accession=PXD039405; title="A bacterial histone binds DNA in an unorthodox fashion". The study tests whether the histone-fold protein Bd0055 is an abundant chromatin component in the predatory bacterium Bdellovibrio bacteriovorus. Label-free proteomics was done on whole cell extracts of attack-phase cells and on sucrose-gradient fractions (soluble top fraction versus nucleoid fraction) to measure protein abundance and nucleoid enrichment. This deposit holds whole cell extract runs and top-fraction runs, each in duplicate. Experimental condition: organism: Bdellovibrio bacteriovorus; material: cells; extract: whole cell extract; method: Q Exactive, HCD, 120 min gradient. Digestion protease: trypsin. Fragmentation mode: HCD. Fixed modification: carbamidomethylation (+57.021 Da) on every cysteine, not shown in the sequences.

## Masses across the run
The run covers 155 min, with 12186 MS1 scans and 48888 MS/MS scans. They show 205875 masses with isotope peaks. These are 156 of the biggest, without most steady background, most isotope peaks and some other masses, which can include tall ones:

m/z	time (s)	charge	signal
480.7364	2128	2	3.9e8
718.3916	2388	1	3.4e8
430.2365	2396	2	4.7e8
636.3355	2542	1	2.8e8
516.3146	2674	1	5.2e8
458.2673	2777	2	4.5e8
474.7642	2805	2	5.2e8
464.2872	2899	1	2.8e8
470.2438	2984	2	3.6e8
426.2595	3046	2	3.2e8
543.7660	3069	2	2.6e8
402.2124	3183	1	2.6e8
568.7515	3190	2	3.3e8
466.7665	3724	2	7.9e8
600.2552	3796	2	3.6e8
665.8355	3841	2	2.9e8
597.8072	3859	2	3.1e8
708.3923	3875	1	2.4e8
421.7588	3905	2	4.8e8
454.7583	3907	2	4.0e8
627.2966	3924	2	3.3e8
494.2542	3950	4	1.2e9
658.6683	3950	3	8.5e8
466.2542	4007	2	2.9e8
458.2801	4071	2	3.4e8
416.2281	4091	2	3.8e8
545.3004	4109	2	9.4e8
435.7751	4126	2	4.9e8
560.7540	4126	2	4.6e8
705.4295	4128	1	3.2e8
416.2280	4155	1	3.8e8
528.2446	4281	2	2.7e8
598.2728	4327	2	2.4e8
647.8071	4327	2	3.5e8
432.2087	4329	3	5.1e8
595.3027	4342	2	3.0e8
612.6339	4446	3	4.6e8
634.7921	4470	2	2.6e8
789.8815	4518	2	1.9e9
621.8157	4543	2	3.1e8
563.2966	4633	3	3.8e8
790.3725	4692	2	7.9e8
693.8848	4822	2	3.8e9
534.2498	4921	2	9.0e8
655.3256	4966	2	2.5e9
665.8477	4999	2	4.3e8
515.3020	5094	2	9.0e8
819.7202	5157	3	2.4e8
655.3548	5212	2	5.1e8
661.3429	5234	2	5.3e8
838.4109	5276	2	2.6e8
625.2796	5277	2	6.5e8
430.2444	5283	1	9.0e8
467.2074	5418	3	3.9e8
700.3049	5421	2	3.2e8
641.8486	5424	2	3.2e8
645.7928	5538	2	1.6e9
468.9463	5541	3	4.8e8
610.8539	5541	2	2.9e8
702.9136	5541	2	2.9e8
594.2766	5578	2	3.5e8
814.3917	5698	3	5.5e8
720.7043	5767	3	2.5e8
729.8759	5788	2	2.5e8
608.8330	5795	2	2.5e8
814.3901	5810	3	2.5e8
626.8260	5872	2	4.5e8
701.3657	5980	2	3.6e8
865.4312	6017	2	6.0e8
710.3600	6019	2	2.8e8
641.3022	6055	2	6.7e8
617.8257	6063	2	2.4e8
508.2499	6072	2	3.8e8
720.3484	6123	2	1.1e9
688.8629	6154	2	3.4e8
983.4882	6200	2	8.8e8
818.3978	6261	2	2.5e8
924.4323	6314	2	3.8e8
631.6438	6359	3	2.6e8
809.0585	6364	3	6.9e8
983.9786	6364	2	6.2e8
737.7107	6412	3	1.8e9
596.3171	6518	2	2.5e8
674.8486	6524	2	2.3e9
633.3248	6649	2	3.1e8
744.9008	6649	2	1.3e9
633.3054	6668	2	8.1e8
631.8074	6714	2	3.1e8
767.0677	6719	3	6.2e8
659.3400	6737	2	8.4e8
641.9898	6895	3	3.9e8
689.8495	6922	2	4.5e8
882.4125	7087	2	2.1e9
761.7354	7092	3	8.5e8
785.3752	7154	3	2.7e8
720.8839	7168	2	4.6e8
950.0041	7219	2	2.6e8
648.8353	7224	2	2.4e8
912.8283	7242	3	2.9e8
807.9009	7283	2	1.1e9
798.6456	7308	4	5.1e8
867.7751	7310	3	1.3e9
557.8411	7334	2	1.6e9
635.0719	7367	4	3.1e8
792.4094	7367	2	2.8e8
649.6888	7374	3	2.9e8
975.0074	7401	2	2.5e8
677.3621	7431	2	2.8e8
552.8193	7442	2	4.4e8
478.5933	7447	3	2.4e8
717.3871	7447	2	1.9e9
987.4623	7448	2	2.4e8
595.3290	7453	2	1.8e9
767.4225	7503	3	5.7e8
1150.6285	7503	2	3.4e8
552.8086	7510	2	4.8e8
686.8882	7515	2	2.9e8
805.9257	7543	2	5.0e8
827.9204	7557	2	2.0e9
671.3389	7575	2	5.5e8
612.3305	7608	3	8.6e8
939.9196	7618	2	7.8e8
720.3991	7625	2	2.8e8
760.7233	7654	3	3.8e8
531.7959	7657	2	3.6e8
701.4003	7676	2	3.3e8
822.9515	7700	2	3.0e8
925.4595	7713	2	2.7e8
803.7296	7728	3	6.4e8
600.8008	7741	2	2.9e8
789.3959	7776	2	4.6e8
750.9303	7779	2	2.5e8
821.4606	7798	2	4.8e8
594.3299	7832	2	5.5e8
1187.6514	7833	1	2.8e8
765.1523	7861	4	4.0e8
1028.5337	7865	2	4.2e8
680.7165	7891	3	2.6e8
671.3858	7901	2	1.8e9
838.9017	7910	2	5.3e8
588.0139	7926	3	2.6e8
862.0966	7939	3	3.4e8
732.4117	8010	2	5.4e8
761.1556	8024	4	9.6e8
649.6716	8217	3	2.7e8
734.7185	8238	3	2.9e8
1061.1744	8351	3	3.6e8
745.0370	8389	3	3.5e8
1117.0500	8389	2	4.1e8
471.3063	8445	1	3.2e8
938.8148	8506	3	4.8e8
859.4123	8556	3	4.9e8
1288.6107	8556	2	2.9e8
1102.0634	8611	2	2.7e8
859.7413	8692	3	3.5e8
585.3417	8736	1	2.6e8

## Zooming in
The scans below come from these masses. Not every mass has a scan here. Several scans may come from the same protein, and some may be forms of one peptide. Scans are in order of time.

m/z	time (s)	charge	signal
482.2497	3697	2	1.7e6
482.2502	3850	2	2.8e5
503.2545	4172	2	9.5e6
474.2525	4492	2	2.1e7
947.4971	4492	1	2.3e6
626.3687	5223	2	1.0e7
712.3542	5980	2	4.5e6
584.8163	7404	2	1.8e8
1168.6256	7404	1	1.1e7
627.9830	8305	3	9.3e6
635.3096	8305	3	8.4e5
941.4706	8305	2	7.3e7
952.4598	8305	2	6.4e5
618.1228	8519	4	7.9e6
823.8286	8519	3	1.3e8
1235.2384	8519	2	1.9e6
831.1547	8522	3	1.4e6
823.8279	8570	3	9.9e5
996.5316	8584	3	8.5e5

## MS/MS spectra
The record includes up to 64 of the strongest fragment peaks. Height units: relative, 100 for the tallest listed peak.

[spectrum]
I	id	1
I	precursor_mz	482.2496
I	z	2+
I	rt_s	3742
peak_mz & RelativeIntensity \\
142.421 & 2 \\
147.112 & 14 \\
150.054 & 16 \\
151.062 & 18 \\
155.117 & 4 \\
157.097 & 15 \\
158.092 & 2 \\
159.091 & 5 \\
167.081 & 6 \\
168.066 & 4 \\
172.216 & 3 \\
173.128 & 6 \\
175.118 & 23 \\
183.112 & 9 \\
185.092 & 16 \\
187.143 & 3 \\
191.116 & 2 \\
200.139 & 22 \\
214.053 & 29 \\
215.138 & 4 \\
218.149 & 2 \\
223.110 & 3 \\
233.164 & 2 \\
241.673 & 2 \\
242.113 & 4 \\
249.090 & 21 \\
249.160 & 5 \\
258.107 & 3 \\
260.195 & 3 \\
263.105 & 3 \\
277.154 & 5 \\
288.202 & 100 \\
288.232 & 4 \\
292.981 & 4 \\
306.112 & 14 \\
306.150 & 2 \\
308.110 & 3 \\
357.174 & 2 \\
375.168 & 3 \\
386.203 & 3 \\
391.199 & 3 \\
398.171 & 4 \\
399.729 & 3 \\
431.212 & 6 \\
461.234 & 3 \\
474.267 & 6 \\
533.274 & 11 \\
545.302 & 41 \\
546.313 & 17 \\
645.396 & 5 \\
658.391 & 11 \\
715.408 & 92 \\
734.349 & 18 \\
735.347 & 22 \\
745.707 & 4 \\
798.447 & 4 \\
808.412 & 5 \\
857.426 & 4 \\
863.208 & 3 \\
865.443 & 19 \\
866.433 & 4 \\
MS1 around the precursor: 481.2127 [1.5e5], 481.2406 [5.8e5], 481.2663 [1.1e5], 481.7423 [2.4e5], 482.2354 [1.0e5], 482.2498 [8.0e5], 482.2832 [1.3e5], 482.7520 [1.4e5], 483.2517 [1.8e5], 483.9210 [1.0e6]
Proposed sequence: TM[+15.9949]GIAADIR (99%)
Fragment annotation:
175.12 → y1+
288.20 → y2+
474.27 → y4+
545.30 → y5+
658.39 → y6+
715.41 → y7+
249.09 → b2+
306.11 → b3+
158.09 → y1-NH3+
386.20 → y3-NH3+
798.45 → y8-CH4SO+
185.09 → b2-CH4SO+
242.11 → b3-CH4SO+
258.11 → int(AAD)

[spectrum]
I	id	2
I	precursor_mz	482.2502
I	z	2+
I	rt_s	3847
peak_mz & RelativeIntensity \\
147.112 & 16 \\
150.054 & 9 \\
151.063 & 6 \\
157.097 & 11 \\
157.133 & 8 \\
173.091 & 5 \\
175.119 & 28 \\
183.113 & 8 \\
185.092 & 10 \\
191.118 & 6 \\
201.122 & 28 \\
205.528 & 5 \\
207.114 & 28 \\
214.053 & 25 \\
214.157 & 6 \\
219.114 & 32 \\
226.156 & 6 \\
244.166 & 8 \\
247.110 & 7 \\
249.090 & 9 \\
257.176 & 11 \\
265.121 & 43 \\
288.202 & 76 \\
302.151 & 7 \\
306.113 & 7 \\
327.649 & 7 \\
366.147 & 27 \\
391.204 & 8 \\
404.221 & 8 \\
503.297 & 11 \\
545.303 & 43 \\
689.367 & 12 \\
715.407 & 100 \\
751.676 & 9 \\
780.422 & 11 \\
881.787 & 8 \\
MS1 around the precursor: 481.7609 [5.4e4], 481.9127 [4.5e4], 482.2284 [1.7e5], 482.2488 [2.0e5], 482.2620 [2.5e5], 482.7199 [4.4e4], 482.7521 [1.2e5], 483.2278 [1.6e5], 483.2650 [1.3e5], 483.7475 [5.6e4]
The same precursor as scan 1, but 2 min later. Recurring here: that scan's b2+, b3+, y1+, y2+, y5+ and y7+.
Proposed sequence: TM[+15.9949]GIAADIR (99%)
Fragment annotation:
175.12 → y1+
288.20 → y2+
545.30 → y5+
715.41 → y7+
249.09 → b2+
306.11 → b3+
185.09 → b2-CH4SO+

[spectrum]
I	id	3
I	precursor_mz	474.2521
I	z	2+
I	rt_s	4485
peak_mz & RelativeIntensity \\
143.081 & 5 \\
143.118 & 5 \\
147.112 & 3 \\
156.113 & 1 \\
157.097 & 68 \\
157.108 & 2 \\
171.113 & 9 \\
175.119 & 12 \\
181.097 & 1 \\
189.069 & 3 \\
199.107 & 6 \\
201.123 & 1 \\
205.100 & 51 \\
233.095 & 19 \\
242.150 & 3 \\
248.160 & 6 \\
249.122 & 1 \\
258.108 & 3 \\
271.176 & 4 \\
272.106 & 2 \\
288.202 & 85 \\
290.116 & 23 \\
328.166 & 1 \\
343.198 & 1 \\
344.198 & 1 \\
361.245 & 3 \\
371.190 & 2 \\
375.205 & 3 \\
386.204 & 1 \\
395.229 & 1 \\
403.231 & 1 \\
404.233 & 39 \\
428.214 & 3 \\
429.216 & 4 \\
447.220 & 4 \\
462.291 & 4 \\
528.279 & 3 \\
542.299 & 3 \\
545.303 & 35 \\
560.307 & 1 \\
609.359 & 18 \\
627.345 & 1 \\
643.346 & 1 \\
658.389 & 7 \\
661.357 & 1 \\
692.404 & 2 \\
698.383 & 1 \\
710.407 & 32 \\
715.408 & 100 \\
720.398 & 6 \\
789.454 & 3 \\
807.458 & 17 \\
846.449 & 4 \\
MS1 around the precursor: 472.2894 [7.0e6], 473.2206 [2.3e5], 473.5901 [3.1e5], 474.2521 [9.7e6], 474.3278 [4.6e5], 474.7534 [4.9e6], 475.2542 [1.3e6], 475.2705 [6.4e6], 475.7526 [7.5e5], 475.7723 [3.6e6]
Against scan 1, this peptide measures about 16.00 Da lighter. Shared peaks include scan 1's y1+, y2+, y5+, y6+ and y7+. Shifted by that mass: scan 1's b2+ to 233.10, b3+ to 290.12.
Proposed sequence: TMGIAADIR (99%)
Fragment annotation:
175.12 → y1+
288.20 → y2+
403.23 → y3+
545.30 → y5+
658.39 → y6+
715.41 → y7+
846.45 → y8+
233.10 → b2+
290.12 → b3+
157.11 → y1-H2O+
271.18 → y2-NH3+
386.20 → y3-NH3+
528.28 → y5-NH3+
698.38 → y7-NH3+
272.11 → b3-H2O+
205.10 → a2+
143.08 → int(AA)
143.12 → int(GI-CO)
171.11 → int(GI)
189.07 → int(MG)
242.15 → int(GIA)
258.11 → int(AAD)
371.19 → int(IAAD)

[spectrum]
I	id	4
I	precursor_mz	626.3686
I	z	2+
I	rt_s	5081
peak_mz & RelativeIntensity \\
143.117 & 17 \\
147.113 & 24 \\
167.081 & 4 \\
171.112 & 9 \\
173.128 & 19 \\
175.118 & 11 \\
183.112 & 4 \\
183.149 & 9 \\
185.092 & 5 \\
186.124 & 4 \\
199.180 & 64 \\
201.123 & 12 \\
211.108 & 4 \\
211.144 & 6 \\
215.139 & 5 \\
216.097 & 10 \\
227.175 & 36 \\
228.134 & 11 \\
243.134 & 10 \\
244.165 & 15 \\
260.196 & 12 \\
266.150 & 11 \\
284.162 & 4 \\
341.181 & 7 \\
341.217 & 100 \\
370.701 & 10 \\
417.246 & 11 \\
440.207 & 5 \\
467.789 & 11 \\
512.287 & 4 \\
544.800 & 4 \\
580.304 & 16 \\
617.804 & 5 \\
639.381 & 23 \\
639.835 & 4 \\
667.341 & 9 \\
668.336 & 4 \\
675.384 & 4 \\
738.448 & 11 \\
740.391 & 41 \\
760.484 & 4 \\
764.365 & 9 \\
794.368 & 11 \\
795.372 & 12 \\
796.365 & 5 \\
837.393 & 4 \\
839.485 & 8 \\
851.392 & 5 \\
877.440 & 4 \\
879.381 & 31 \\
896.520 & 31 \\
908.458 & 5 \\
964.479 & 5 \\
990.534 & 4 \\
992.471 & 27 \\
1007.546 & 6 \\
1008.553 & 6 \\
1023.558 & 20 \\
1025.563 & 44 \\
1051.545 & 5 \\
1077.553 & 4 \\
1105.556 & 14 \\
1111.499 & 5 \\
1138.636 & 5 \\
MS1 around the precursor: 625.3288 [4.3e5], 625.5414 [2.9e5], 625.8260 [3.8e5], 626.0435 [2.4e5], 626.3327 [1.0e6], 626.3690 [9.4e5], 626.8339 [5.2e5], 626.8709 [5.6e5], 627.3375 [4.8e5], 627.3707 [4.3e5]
Proposed sequence: ILEGTVANLPPK (99%)
Fragment annotation:
147.11 → y1+
244.17 → y2+
341.22 → y3+
639.38 → y6+
738.45 → y7+
896.52 → y9+
1025.56 → y10+
1138.64 → y11+
227.18 → b2+
1007.55 → y10-H2O+
199.18 → a2+
143.12 → int(VA-CO)
171.11 → int(VA)
173.13 → int(TV-CO)
183.11 → int(TV-H2O)
183.15 → int(LP-CO)
201.12 → int(TV)
211.14 → int(LP)
215.14 → int(LE-CO)
228.13 → int(NL)
243.13 → int(LE)
1008.55 → y10-H2O+ M+1

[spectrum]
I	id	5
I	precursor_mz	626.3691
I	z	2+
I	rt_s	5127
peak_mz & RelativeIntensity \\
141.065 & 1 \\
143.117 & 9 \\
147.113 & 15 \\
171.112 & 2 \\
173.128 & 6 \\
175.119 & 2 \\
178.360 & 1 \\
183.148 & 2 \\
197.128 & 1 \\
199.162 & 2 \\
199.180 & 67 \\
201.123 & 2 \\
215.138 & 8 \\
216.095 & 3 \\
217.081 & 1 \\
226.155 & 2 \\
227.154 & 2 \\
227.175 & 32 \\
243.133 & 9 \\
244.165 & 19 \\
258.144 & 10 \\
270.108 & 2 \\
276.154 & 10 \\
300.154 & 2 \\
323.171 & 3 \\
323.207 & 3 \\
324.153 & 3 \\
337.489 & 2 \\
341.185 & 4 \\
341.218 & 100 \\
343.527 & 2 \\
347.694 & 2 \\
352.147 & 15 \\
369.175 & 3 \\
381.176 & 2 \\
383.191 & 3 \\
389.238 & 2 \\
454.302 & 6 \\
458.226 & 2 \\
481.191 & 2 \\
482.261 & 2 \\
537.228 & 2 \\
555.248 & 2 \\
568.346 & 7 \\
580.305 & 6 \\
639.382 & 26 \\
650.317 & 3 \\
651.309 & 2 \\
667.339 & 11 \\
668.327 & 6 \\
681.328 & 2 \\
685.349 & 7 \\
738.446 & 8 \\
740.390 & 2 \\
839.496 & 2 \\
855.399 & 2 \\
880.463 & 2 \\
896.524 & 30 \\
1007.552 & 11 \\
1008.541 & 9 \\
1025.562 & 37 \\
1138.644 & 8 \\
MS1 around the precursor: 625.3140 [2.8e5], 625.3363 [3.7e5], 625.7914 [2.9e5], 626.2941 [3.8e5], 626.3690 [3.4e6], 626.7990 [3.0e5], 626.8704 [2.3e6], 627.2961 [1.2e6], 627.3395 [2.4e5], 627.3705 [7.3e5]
Same precursor as scan 4. Recurring here: scan 4's y1+, y2+, y3+, y6+, y7+, y9+, y10+ and y11+.
Proposed sequence: ILEGTVANLPPK (99%)
Fragment annotation:
147.11 → y1+
244.17 → y2+
341.22 → y3+
454.30 → y4+
568.35 → y5+
639.38 → y6+
738.45 → y7+
839.50 → y8+
896.52 → y9+
1025.56 → y10+
1138.64 → y11+
227.18 → b2+
226.16 → y2-H2O+
323.21 → y3-H2O+
1007.55 → y10-H2O+
1008.54 → y10-NH3+
199.18 → a2+
143.12 → int(VA-CO)
171.11 → int(VA)
173.13 → int(TV-CO)
201.12 → int(TV)
215.14 → int(LE-CO)
243.13 → int(LE)
258.14 → int(GTV)
300.15 → int(LEG)

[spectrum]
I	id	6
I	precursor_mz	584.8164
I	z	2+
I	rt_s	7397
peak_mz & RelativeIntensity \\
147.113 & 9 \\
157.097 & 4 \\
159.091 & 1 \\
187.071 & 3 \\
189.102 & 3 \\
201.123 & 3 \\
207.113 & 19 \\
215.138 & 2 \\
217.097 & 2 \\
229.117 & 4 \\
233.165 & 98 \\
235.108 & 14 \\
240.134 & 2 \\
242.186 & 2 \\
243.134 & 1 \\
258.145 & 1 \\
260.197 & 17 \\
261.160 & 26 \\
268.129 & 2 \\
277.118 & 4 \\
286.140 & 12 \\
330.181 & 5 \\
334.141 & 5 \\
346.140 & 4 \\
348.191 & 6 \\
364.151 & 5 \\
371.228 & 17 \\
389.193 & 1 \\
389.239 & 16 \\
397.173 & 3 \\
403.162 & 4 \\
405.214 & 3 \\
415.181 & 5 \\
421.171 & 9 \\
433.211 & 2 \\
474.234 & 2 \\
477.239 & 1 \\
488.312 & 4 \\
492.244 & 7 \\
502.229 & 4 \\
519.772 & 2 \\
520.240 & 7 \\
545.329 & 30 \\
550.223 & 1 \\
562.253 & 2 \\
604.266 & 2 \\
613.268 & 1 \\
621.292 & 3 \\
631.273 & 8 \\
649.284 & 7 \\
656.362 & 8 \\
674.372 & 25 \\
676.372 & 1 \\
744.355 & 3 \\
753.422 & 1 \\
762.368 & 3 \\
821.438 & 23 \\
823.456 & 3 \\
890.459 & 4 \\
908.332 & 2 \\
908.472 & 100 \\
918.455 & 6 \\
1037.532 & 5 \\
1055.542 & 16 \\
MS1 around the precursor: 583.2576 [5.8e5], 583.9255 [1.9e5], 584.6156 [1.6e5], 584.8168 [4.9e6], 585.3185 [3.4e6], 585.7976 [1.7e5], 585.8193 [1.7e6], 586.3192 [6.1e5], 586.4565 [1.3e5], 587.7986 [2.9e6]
Proposed sequence: LFSFEGVELK (99%)
Fragment annotation:
147.11 → y1+
260.20 → y2+
389.24 → y3+
488.31 → y4+
545.33 → y5+
674.37 → y6+
821.44 → y7+
908.47 → y8+
1055.54 → y9+
261.16 → b2+
348.19 → b3+
242.19 → y2-H2O+
371.23 → y3-H2O+
656.36 → y6-H2O+
890.46 → y8-H2O+
1037.53 → y9-H2O+
330.18 → b3-H2O+
233.17 → a2+
157.10 → int(GV)
187.07 → int(EG)
201.12 → int(VE-CO)
207.11 → int(FS-CO)
215.14 → int(EL-CO)
217.10 → int(FS-H2O)
229.12 → int(VE)
235.11 → int(FS)
243.13 → int(EL)
268.13 → int(EGV-H2O)
277.12 → int(FE)
286.14 → int(EGV)
334.14 → int(FEG)
346.14 → int(SFE-H2O)
364.15 → int(SFE)
415.18 → int(EGVE)
421.17 → int(SFEG)
433.21 → int(FEGV)

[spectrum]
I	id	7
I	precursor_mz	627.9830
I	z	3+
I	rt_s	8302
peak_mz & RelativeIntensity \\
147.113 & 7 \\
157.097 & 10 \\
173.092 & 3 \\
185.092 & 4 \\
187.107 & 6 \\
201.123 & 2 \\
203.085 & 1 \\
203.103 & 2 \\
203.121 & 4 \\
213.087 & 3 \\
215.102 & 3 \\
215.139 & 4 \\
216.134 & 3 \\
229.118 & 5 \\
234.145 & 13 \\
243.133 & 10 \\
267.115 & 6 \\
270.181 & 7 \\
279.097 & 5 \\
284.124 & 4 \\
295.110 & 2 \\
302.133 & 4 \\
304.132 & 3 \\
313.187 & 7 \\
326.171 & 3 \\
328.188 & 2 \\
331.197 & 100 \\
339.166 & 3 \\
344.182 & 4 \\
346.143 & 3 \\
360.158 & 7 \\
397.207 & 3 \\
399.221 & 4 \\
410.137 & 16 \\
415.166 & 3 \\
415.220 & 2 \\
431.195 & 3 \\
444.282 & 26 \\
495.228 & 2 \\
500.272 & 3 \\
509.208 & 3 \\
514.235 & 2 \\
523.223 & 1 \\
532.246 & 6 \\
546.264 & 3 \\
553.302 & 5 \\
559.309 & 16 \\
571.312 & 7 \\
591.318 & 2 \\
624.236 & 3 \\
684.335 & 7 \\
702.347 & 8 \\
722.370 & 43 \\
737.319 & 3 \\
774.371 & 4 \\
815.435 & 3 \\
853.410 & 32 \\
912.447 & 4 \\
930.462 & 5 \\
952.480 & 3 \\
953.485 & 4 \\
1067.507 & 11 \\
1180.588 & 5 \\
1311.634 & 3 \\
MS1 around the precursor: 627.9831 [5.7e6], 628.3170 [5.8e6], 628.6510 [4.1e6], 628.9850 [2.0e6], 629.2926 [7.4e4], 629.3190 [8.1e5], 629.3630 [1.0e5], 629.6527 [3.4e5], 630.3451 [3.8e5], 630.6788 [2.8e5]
Proposed sequence: GVLETAMLDVMYDIPSK (99%)
Fragment annotation:
147.11 → y1+
234.15 → y2+
331.20 → y3+
444.28 → y4+
559.31 → y5+
722.37 → y6+
853.41 → y7+
952.48 → y8+
1067.51 → y9+
1180.59 → y10+
1311.63 → y11+
157.10 → b2+
270.18 → b3+
399.22 → b4+
500.27 → b5+
571.31 → b6+
702.35 → b7+
815.44 → b8+
930.46 → b9+
216.13 → y2-H2O+
313.19 → y3-H2O+
553.30 → b6-H2O+
684.34 → b7-H2O+
912.45 → b9-H2O+
173.09 → int(TA)
185.09 → int(PS)
187.11 → int(DV-CO)
201.12 → int(LD-CO)
203.09 → int(AM)
215.10 → int(DV)
215.14 → int(LE-CO)
229.12 → int(LD)
243.13 → int(LE)
267.12 → int(MY-CO)
279.10 → int(YD)
284.12 → int(ETA-H2O)
295.11 → int(MY)
302.13 → int(ETA)
304.13 → int(TAM)
326.17 → int(DIP)
328.19 → int(LDV)
344.18 → int(LET)
346.14 → int(DVM)
360.16 → int(MLD)
410.14 → int(MYD)
415.22 → int(LETA)
431.20 → int(AMLD)
509.21 → int(DVMY)
523.22 → int(MYDI)
953.49 → y8+ M+1

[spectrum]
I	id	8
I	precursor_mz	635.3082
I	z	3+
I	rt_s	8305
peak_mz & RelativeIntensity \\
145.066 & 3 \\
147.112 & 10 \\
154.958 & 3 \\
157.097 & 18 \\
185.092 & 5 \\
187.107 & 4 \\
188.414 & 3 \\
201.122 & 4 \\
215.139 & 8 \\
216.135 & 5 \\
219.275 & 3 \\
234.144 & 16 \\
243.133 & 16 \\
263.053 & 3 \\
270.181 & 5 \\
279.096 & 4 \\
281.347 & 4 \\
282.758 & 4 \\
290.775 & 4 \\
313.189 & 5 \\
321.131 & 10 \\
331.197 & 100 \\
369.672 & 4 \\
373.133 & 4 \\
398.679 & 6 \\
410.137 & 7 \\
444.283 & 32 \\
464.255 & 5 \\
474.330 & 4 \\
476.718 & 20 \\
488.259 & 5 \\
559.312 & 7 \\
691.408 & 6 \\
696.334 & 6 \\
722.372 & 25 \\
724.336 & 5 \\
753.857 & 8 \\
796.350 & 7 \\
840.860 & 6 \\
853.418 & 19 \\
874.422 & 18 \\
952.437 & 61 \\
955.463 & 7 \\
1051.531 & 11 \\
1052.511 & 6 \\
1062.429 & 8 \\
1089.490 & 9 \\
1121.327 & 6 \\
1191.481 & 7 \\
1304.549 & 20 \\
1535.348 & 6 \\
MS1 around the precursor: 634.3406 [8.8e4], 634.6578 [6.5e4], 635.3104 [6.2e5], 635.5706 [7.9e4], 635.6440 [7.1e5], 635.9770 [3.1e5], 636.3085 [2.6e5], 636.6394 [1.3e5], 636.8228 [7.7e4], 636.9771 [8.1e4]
Compared with scan 7, this peptide measures about 21.98 Da heavier. Shared peaks include scan 7's b3+, y1+, y2+, y3+, y4+, y5+, y6+ and y7+. Shifted by that mass: that scan's b9+ to 952.44, y9+ to 1089.49.
Proposed sequence: GVLETAMLDVMYDIPSK plus a sodium ion in place of a proton (+21.982 Da), site not determined (90%)
Fragment annotation:
147.11 → y1+
234.14 → y2+
331.20 → y3+
444.28 → y4+
559.31 → y5+
722.37 → y6+
853.42 → y7+
1089.49 → y9+
874.42 → y15++
157.10 → b2+
270.18 → b3+
952.44 → b9+
1051.53 → b10+
216.14 → y2-H2O+
313.19 → y3-H2O+
185.09 → int(PS)
215.14 → int(LE-CO)
243.13 → int(LE)
279.10 → int(YD)
410.14 → int(MYD)

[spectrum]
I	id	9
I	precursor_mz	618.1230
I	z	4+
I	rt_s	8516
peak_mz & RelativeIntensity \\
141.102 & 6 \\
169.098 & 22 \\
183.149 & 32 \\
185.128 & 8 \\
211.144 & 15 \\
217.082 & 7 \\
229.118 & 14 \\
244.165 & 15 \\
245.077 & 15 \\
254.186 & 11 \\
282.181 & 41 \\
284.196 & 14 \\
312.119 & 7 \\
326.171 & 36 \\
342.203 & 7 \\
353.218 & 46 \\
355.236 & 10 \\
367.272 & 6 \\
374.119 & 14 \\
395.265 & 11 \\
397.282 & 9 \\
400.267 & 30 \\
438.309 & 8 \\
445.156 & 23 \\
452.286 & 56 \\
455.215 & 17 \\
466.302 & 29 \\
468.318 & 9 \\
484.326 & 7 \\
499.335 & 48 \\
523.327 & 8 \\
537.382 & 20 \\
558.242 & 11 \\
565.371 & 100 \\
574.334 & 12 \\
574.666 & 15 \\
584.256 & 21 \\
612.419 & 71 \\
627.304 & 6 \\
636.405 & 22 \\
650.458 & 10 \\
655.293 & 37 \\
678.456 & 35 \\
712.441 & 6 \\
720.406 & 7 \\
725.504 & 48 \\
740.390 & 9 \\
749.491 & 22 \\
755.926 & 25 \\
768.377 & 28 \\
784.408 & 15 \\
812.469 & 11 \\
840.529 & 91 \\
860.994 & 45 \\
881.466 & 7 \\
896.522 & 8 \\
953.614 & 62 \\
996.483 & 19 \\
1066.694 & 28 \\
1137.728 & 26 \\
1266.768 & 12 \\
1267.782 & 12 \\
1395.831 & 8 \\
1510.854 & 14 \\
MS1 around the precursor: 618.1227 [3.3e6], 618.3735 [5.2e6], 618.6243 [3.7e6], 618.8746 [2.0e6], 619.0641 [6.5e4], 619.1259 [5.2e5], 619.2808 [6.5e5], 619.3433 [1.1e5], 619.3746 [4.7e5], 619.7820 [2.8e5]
Proposed sequence: LPAIAVLAPLDEEALLDILVRPK (99%)
Fragment annotation:
244.17 → y2+
400.27 → y3+
499.34 → y4+
612.42 → y5+
725.50 → y6+
840.53 → y7+
953.61 → y8+
1066.69 → y9+
1137.73 → y10+
1266.77 → y11+
1395.83 → y12+
1510.85 → y13+
755.93 → y13++
812.47 → y14++
860.99 → y15++
574.33 → y15+++
896.52 → y16++
211.14 → b2+
282.18 → b3+
395.27 → b4+
466.30 → b5+
565.37 → b6+
678.46 → b7+
749.49 → b8+
183.15 → a2+
254.19 → a3+
367.27 → a4+
438.31 → a5+
650.46 → a7+
141.10 → int(PA-CO)
169.10 → int(PA)
185.13 → int(AI)
217.08 → int(DE-CO)
229.12 → int(LD)
245.08 → int(DE)
284.20 → int(IAV)
326.17 → int(PLD)
342.20 → int(LLD)
353.22 → int(PAIA)
355.24 → int(AIAV)
374.12 → int(DEE)
397.28 → int(IAVL)
445.16 → int(DEEA)
452.29 → int(PAIAV)
455.22 → int(PLDE)
584.26 → int(PLDEE)
655.29 → int(PLDEEA)
574.67 → y15+++ M+1
1267.78 → y11+ M+1

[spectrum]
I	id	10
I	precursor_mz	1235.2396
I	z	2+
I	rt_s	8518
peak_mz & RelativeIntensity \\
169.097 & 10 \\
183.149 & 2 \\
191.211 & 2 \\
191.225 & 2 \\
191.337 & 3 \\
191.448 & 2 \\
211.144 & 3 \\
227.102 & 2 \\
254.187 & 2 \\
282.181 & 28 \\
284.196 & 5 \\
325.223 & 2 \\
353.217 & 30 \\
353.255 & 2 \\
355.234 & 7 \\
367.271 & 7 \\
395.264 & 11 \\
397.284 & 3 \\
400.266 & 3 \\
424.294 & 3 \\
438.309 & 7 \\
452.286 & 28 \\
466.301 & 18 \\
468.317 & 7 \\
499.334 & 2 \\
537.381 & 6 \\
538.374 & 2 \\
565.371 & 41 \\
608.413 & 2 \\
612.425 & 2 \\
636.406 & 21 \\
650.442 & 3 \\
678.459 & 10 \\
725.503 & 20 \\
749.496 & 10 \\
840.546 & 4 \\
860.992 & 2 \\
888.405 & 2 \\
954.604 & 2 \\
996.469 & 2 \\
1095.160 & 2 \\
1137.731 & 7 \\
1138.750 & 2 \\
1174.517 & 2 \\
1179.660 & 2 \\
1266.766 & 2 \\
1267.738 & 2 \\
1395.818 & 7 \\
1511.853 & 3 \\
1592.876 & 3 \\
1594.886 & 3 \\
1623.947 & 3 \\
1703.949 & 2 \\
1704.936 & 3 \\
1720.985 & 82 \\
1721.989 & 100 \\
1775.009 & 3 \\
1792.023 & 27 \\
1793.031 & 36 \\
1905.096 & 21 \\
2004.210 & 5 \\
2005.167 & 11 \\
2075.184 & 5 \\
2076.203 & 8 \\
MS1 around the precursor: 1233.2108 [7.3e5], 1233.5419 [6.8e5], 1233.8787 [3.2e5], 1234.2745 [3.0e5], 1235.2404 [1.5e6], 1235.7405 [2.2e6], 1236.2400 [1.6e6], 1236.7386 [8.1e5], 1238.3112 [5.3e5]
The same neutral mass as scan 9, in a different charge state and at about the same time. Recurring here: that scan's y3+, y4+, y5+, y6+, y10+, y11+, y12+ and y15++.
Proposed sequence: LPAIAVLAPLDEEALLDILVRPK (99%)
Fragment annotation:
400.27 → y3+
499.33 → y4+
612.43 → y5+
725.50 → y6+
1137.73 → y10+
1266.77 → y11+
1395.82 → y12+
1623.95 → y14+
1720.99 → y15+
860.99 → y15++
1792.02 → y16+
1905.10 → y17+
2075.18 → y19+
211.14 → b2+
282.18 → b3+
395.26 → b4+
466.30 → b5+
565.37 → b6+
678.46 → b7+
749.50 → b8+
1703.95 → y15-NH3+
1775.01 → y16-NH3+
183.15 → a2+
254.19 → a3+
367.27 → a4+
438.31 → a5+
169.10 → int(PA)
284.20 → int(IAV)
353.22 → int(PAIA)
355.23 → int(AIAV)
397.28 → int(IAVL)
452.29 → int(PAIAV)
1721.99 → y15+ M+1
1793.03 → y16+ M+1
2076.20 → y19+ M+1

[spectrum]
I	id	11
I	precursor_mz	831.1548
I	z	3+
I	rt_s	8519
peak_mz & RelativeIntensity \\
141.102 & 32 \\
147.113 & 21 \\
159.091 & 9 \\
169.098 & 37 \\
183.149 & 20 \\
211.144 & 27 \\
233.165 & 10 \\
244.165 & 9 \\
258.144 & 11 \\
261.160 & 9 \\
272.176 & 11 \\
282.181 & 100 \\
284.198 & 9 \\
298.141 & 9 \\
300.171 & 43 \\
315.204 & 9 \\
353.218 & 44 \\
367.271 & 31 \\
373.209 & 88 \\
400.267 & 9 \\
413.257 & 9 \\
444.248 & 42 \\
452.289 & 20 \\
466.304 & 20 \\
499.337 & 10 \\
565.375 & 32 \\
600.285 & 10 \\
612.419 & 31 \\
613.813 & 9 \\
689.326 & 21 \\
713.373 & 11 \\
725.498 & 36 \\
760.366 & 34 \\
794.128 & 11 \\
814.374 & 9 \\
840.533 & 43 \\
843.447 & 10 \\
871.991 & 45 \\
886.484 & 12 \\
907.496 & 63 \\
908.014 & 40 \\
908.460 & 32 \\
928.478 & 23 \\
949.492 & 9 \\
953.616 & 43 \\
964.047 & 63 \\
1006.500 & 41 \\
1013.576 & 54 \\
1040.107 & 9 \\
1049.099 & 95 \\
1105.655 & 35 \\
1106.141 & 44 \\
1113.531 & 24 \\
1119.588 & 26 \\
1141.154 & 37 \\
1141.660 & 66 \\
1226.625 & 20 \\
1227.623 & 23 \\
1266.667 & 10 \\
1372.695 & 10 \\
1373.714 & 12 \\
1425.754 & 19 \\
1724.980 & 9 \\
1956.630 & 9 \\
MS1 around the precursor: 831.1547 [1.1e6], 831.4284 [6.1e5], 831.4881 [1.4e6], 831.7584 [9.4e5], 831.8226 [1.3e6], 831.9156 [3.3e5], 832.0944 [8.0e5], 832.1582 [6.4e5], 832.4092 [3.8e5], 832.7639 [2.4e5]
Compared with scan 10, the neutral mass is about 21.98 Da heavier. Recurring here: scan 10's b2+, b3+, b5+, b6+, y3+, y4+, y5+ and y6+. Moved by the same mass, divided by the ion's charge: that scan's y15++ to 871.99.
Proposed sequence: LPAIAVLAPLDEEALLDILVRPK, carrying a sodium ion in place of a proton (+21.982 Da) at an undetermined site (90%)
Fragment annotation:
147.11 → y1+
244.17 → y2+
400.27 → y3+
499.34 → y4+
612.42 → y5+
725.50 → y6+
840.53 → y7+
953.62 → y8+
871.99 → y15++
907.50 → y16++
964.05 → y17++
1013.58 → y18++
1049.10 → y19++
1105.66 → y20++
1141.15 → y21++
211.14 → b2+
282.18 → b3+
466.30 → b5+
565.38 → b6+
1425.75 → b14+
1724.98 → y15-H2O+
1040.11 → y19-H2O++
183.15 → a2+
141.10 → int(PA-CO)
169.10 → int(PA)
284.20 → int(IAV)
353.22 → int(PAIA)
452.29 → int(PAIAV)
1141.66 → y21++ M+1

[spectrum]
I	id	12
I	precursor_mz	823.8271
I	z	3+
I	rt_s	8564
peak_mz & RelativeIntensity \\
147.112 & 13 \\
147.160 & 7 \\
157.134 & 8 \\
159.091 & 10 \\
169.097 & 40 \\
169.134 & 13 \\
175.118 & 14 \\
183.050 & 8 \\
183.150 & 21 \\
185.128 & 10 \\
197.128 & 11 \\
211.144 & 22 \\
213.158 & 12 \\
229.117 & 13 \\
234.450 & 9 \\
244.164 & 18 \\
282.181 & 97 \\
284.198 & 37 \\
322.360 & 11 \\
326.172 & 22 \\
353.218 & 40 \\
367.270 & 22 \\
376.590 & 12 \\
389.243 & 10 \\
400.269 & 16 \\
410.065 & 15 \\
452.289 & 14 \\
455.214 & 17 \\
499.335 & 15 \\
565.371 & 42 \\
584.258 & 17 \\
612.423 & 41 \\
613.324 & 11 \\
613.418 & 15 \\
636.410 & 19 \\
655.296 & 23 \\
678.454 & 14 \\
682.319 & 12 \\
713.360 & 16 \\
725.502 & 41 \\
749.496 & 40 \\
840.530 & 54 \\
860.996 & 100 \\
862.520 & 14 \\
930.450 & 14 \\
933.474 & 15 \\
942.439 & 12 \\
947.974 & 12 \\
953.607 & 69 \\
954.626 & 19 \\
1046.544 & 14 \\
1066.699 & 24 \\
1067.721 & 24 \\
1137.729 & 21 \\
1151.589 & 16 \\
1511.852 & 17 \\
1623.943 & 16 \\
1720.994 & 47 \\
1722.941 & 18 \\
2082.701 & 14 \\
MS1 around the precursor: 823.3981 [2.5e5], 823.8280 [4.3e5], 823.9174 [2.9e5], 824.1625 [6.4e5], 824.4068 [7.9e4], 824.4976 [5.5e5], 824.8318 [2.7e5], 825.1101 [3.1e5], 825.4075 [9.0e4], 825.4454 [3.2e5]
The same neutral mass as scan 9, in a different charge state. The peaks in common include that scan's y4+, y5+, y6+, y7+, y8+, y9+, y10+ and y15++.
Proposed sequence: LPAIAVLAPLDEEALLDILVRPK (98%)
Fragment annotation:
147.11 → y1+
244.16 → y2+
400.27 → y3+
499.34 → y4+
612.42 → y5+
725.50 → y6+
840.53 → y7+
953.61 → y8+
1066.70 → y9+
1137.73 → y10+
1623.94 → y14+
1720.99 → y15+
861.00 → y15++
211.14 → b2+
282.18 → b3+
565.37 → b6+
678.45 → b7+
749.50 → b8+
183.15 → a2+
157.13 → int(AI-CO)
169.10 → int(PA)
185.13 → int(AI)
213.16 → int(VL)
229.12 → int(LD)
284.20 → int(IAV)
326.17 → int(PLD)
353.22 → int(PAIA)
452.29 → int(PAIAV)
455.21 → int(PLDE)
584.26 → int(PLDEE)
655.30 → int(PLDEEA)

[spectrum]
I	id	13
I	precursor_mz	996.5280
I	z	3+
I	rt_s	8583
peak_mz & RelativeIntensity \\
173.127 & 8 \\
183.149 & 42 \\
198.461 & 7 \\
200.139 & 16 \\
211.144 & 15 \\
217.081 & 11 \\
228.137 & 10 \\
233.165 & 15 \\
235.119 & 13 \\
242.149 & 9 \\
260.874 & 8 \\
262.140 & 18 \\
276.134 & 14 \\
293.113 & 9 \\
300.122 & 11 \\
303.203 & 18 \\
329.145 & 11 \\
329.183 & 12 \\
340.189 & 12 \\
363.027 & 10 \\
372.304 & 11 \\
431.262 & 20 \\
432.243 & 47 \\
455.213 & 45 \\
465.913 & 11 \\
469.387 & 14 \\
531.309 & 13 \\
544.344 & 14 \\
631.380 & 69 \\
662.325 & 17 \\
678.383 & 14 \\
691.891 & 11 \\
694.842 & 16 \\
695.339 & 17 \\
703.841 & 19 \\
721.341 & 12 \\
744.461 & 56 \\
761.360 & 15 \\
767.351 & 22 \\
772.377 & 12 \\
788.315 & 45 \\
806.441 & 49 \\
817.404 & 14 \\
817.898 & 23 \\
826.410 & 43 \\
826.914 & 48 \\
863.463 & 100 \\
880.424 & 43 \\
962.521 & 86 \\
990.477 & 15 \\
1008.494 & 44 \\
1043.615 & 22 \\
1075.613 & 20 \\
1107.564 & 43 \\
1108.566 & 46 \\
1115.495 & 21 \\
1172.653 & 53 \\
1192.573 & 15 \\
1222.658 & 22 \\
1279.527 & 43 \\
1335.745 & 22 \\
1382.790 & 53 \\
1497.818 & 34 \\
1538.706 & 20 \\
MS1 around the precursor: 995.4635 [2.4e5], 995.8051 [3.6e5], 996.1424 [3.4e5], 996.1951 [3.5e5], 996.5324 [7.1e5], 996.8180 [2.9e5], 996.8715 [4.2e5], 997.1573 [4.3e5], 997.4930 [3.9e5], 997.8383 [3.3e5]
Proposed sequence: HPQQEFIQVDTTNILFIVGGAFVGLDK isolated at M+1 (99%)
Fragment annotation:
262.14 → y2+
432.24 → y4+
531.31 → y5+
678.38 → y6+
806.44 → y8+
863.46 → y9+
962.52 → y10+
1075.61 → y11+
1335.75 → y13+
235.12 → b2+
767.35 → b6+
880.42 → b7+
1008.49 → b8+
1107.56 → b9+
662.33 → b11++
1538.71 → b13+
826.41 → b14++
990.48 → b8-H2O+
703.84 → b12-H2O++
761.36 → b13-NH3++
817.40 → b14-H2O++
817.90 → b14-NH3++
200.14 → int(QV-CO)
217.08 → int(DT)
228.14 → int(QV)
242.15 → int(IQ)
276.13 → int(GAF)
329.18 → int(TNI)
826.91 → b14++ M+1
1108.57 → b9+ M+1

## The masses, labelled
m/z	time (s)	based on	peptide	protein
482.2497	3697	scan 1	TM[+15.9949]GIAADIR	clpX
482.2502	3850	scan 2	TM[+15.9949]GIAADIR	clpX
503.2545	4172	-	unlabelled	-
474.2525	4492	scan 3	TMGIAADIR	clpX
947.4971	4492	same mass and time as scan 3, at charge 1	TMGIAADIR	clpX
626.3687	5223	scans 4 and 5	ILEGTVANLPPK	clpX
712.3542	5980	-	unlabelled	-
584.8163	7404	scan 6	LFSFEGVELK	clpX
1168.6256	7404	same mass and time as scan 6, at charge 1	LFSFEGVELK	clpX
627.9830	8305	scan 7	GVLETAMLDVMYDIPSK	clpX
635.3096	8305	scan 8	GVLETAMLDVMYDIPSK + a sodium ion in place of a proton (+21.982 Da) (site open)	clpX
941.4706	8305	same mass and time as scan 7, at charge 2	GVLETAMLDVMYDIPSK	clpX
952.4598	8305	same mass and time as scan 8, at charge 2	GVLETAMLDVMYDIPSK with a sodium ion in place of a proton (+21.982 Da) (unlocalised)	clpX
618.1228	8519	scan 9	LPAIAVLAPLDEEALLDILVRPK	clpX
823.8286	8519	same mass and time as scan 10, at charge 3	LPAIAVLAPLDEEALLDILVRPK	clpX
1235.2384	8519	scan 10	LPAIAVLAPLDEEALLDILVRPK	clpX
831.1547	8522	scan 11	LPAIAVLAPLDEEALLDILVRPK, carrying a sodium ion in place of a proton (+21.982 Da) at an undetermined site	clpX
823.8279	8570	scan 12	LPAIAVLAPLDEEALLDILVRPK	clpX
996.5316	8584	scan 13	HPQQEFIQVDTTNILFIVGGAFVGLDK isolated at M+1	clpX

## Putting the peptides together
- Scans 1, 2, 3, 4, 5, 6, 7, 8, 9, 10, 11, 12 and 13: 6 peptides of ATP-dependent Clp protease ATP-binding subunit ClpX (clpX, Q6MH12). These scans cover residues 214-225, 230-256, 266-274, 307-329, 339-348 and 373-389 of its 431 residues.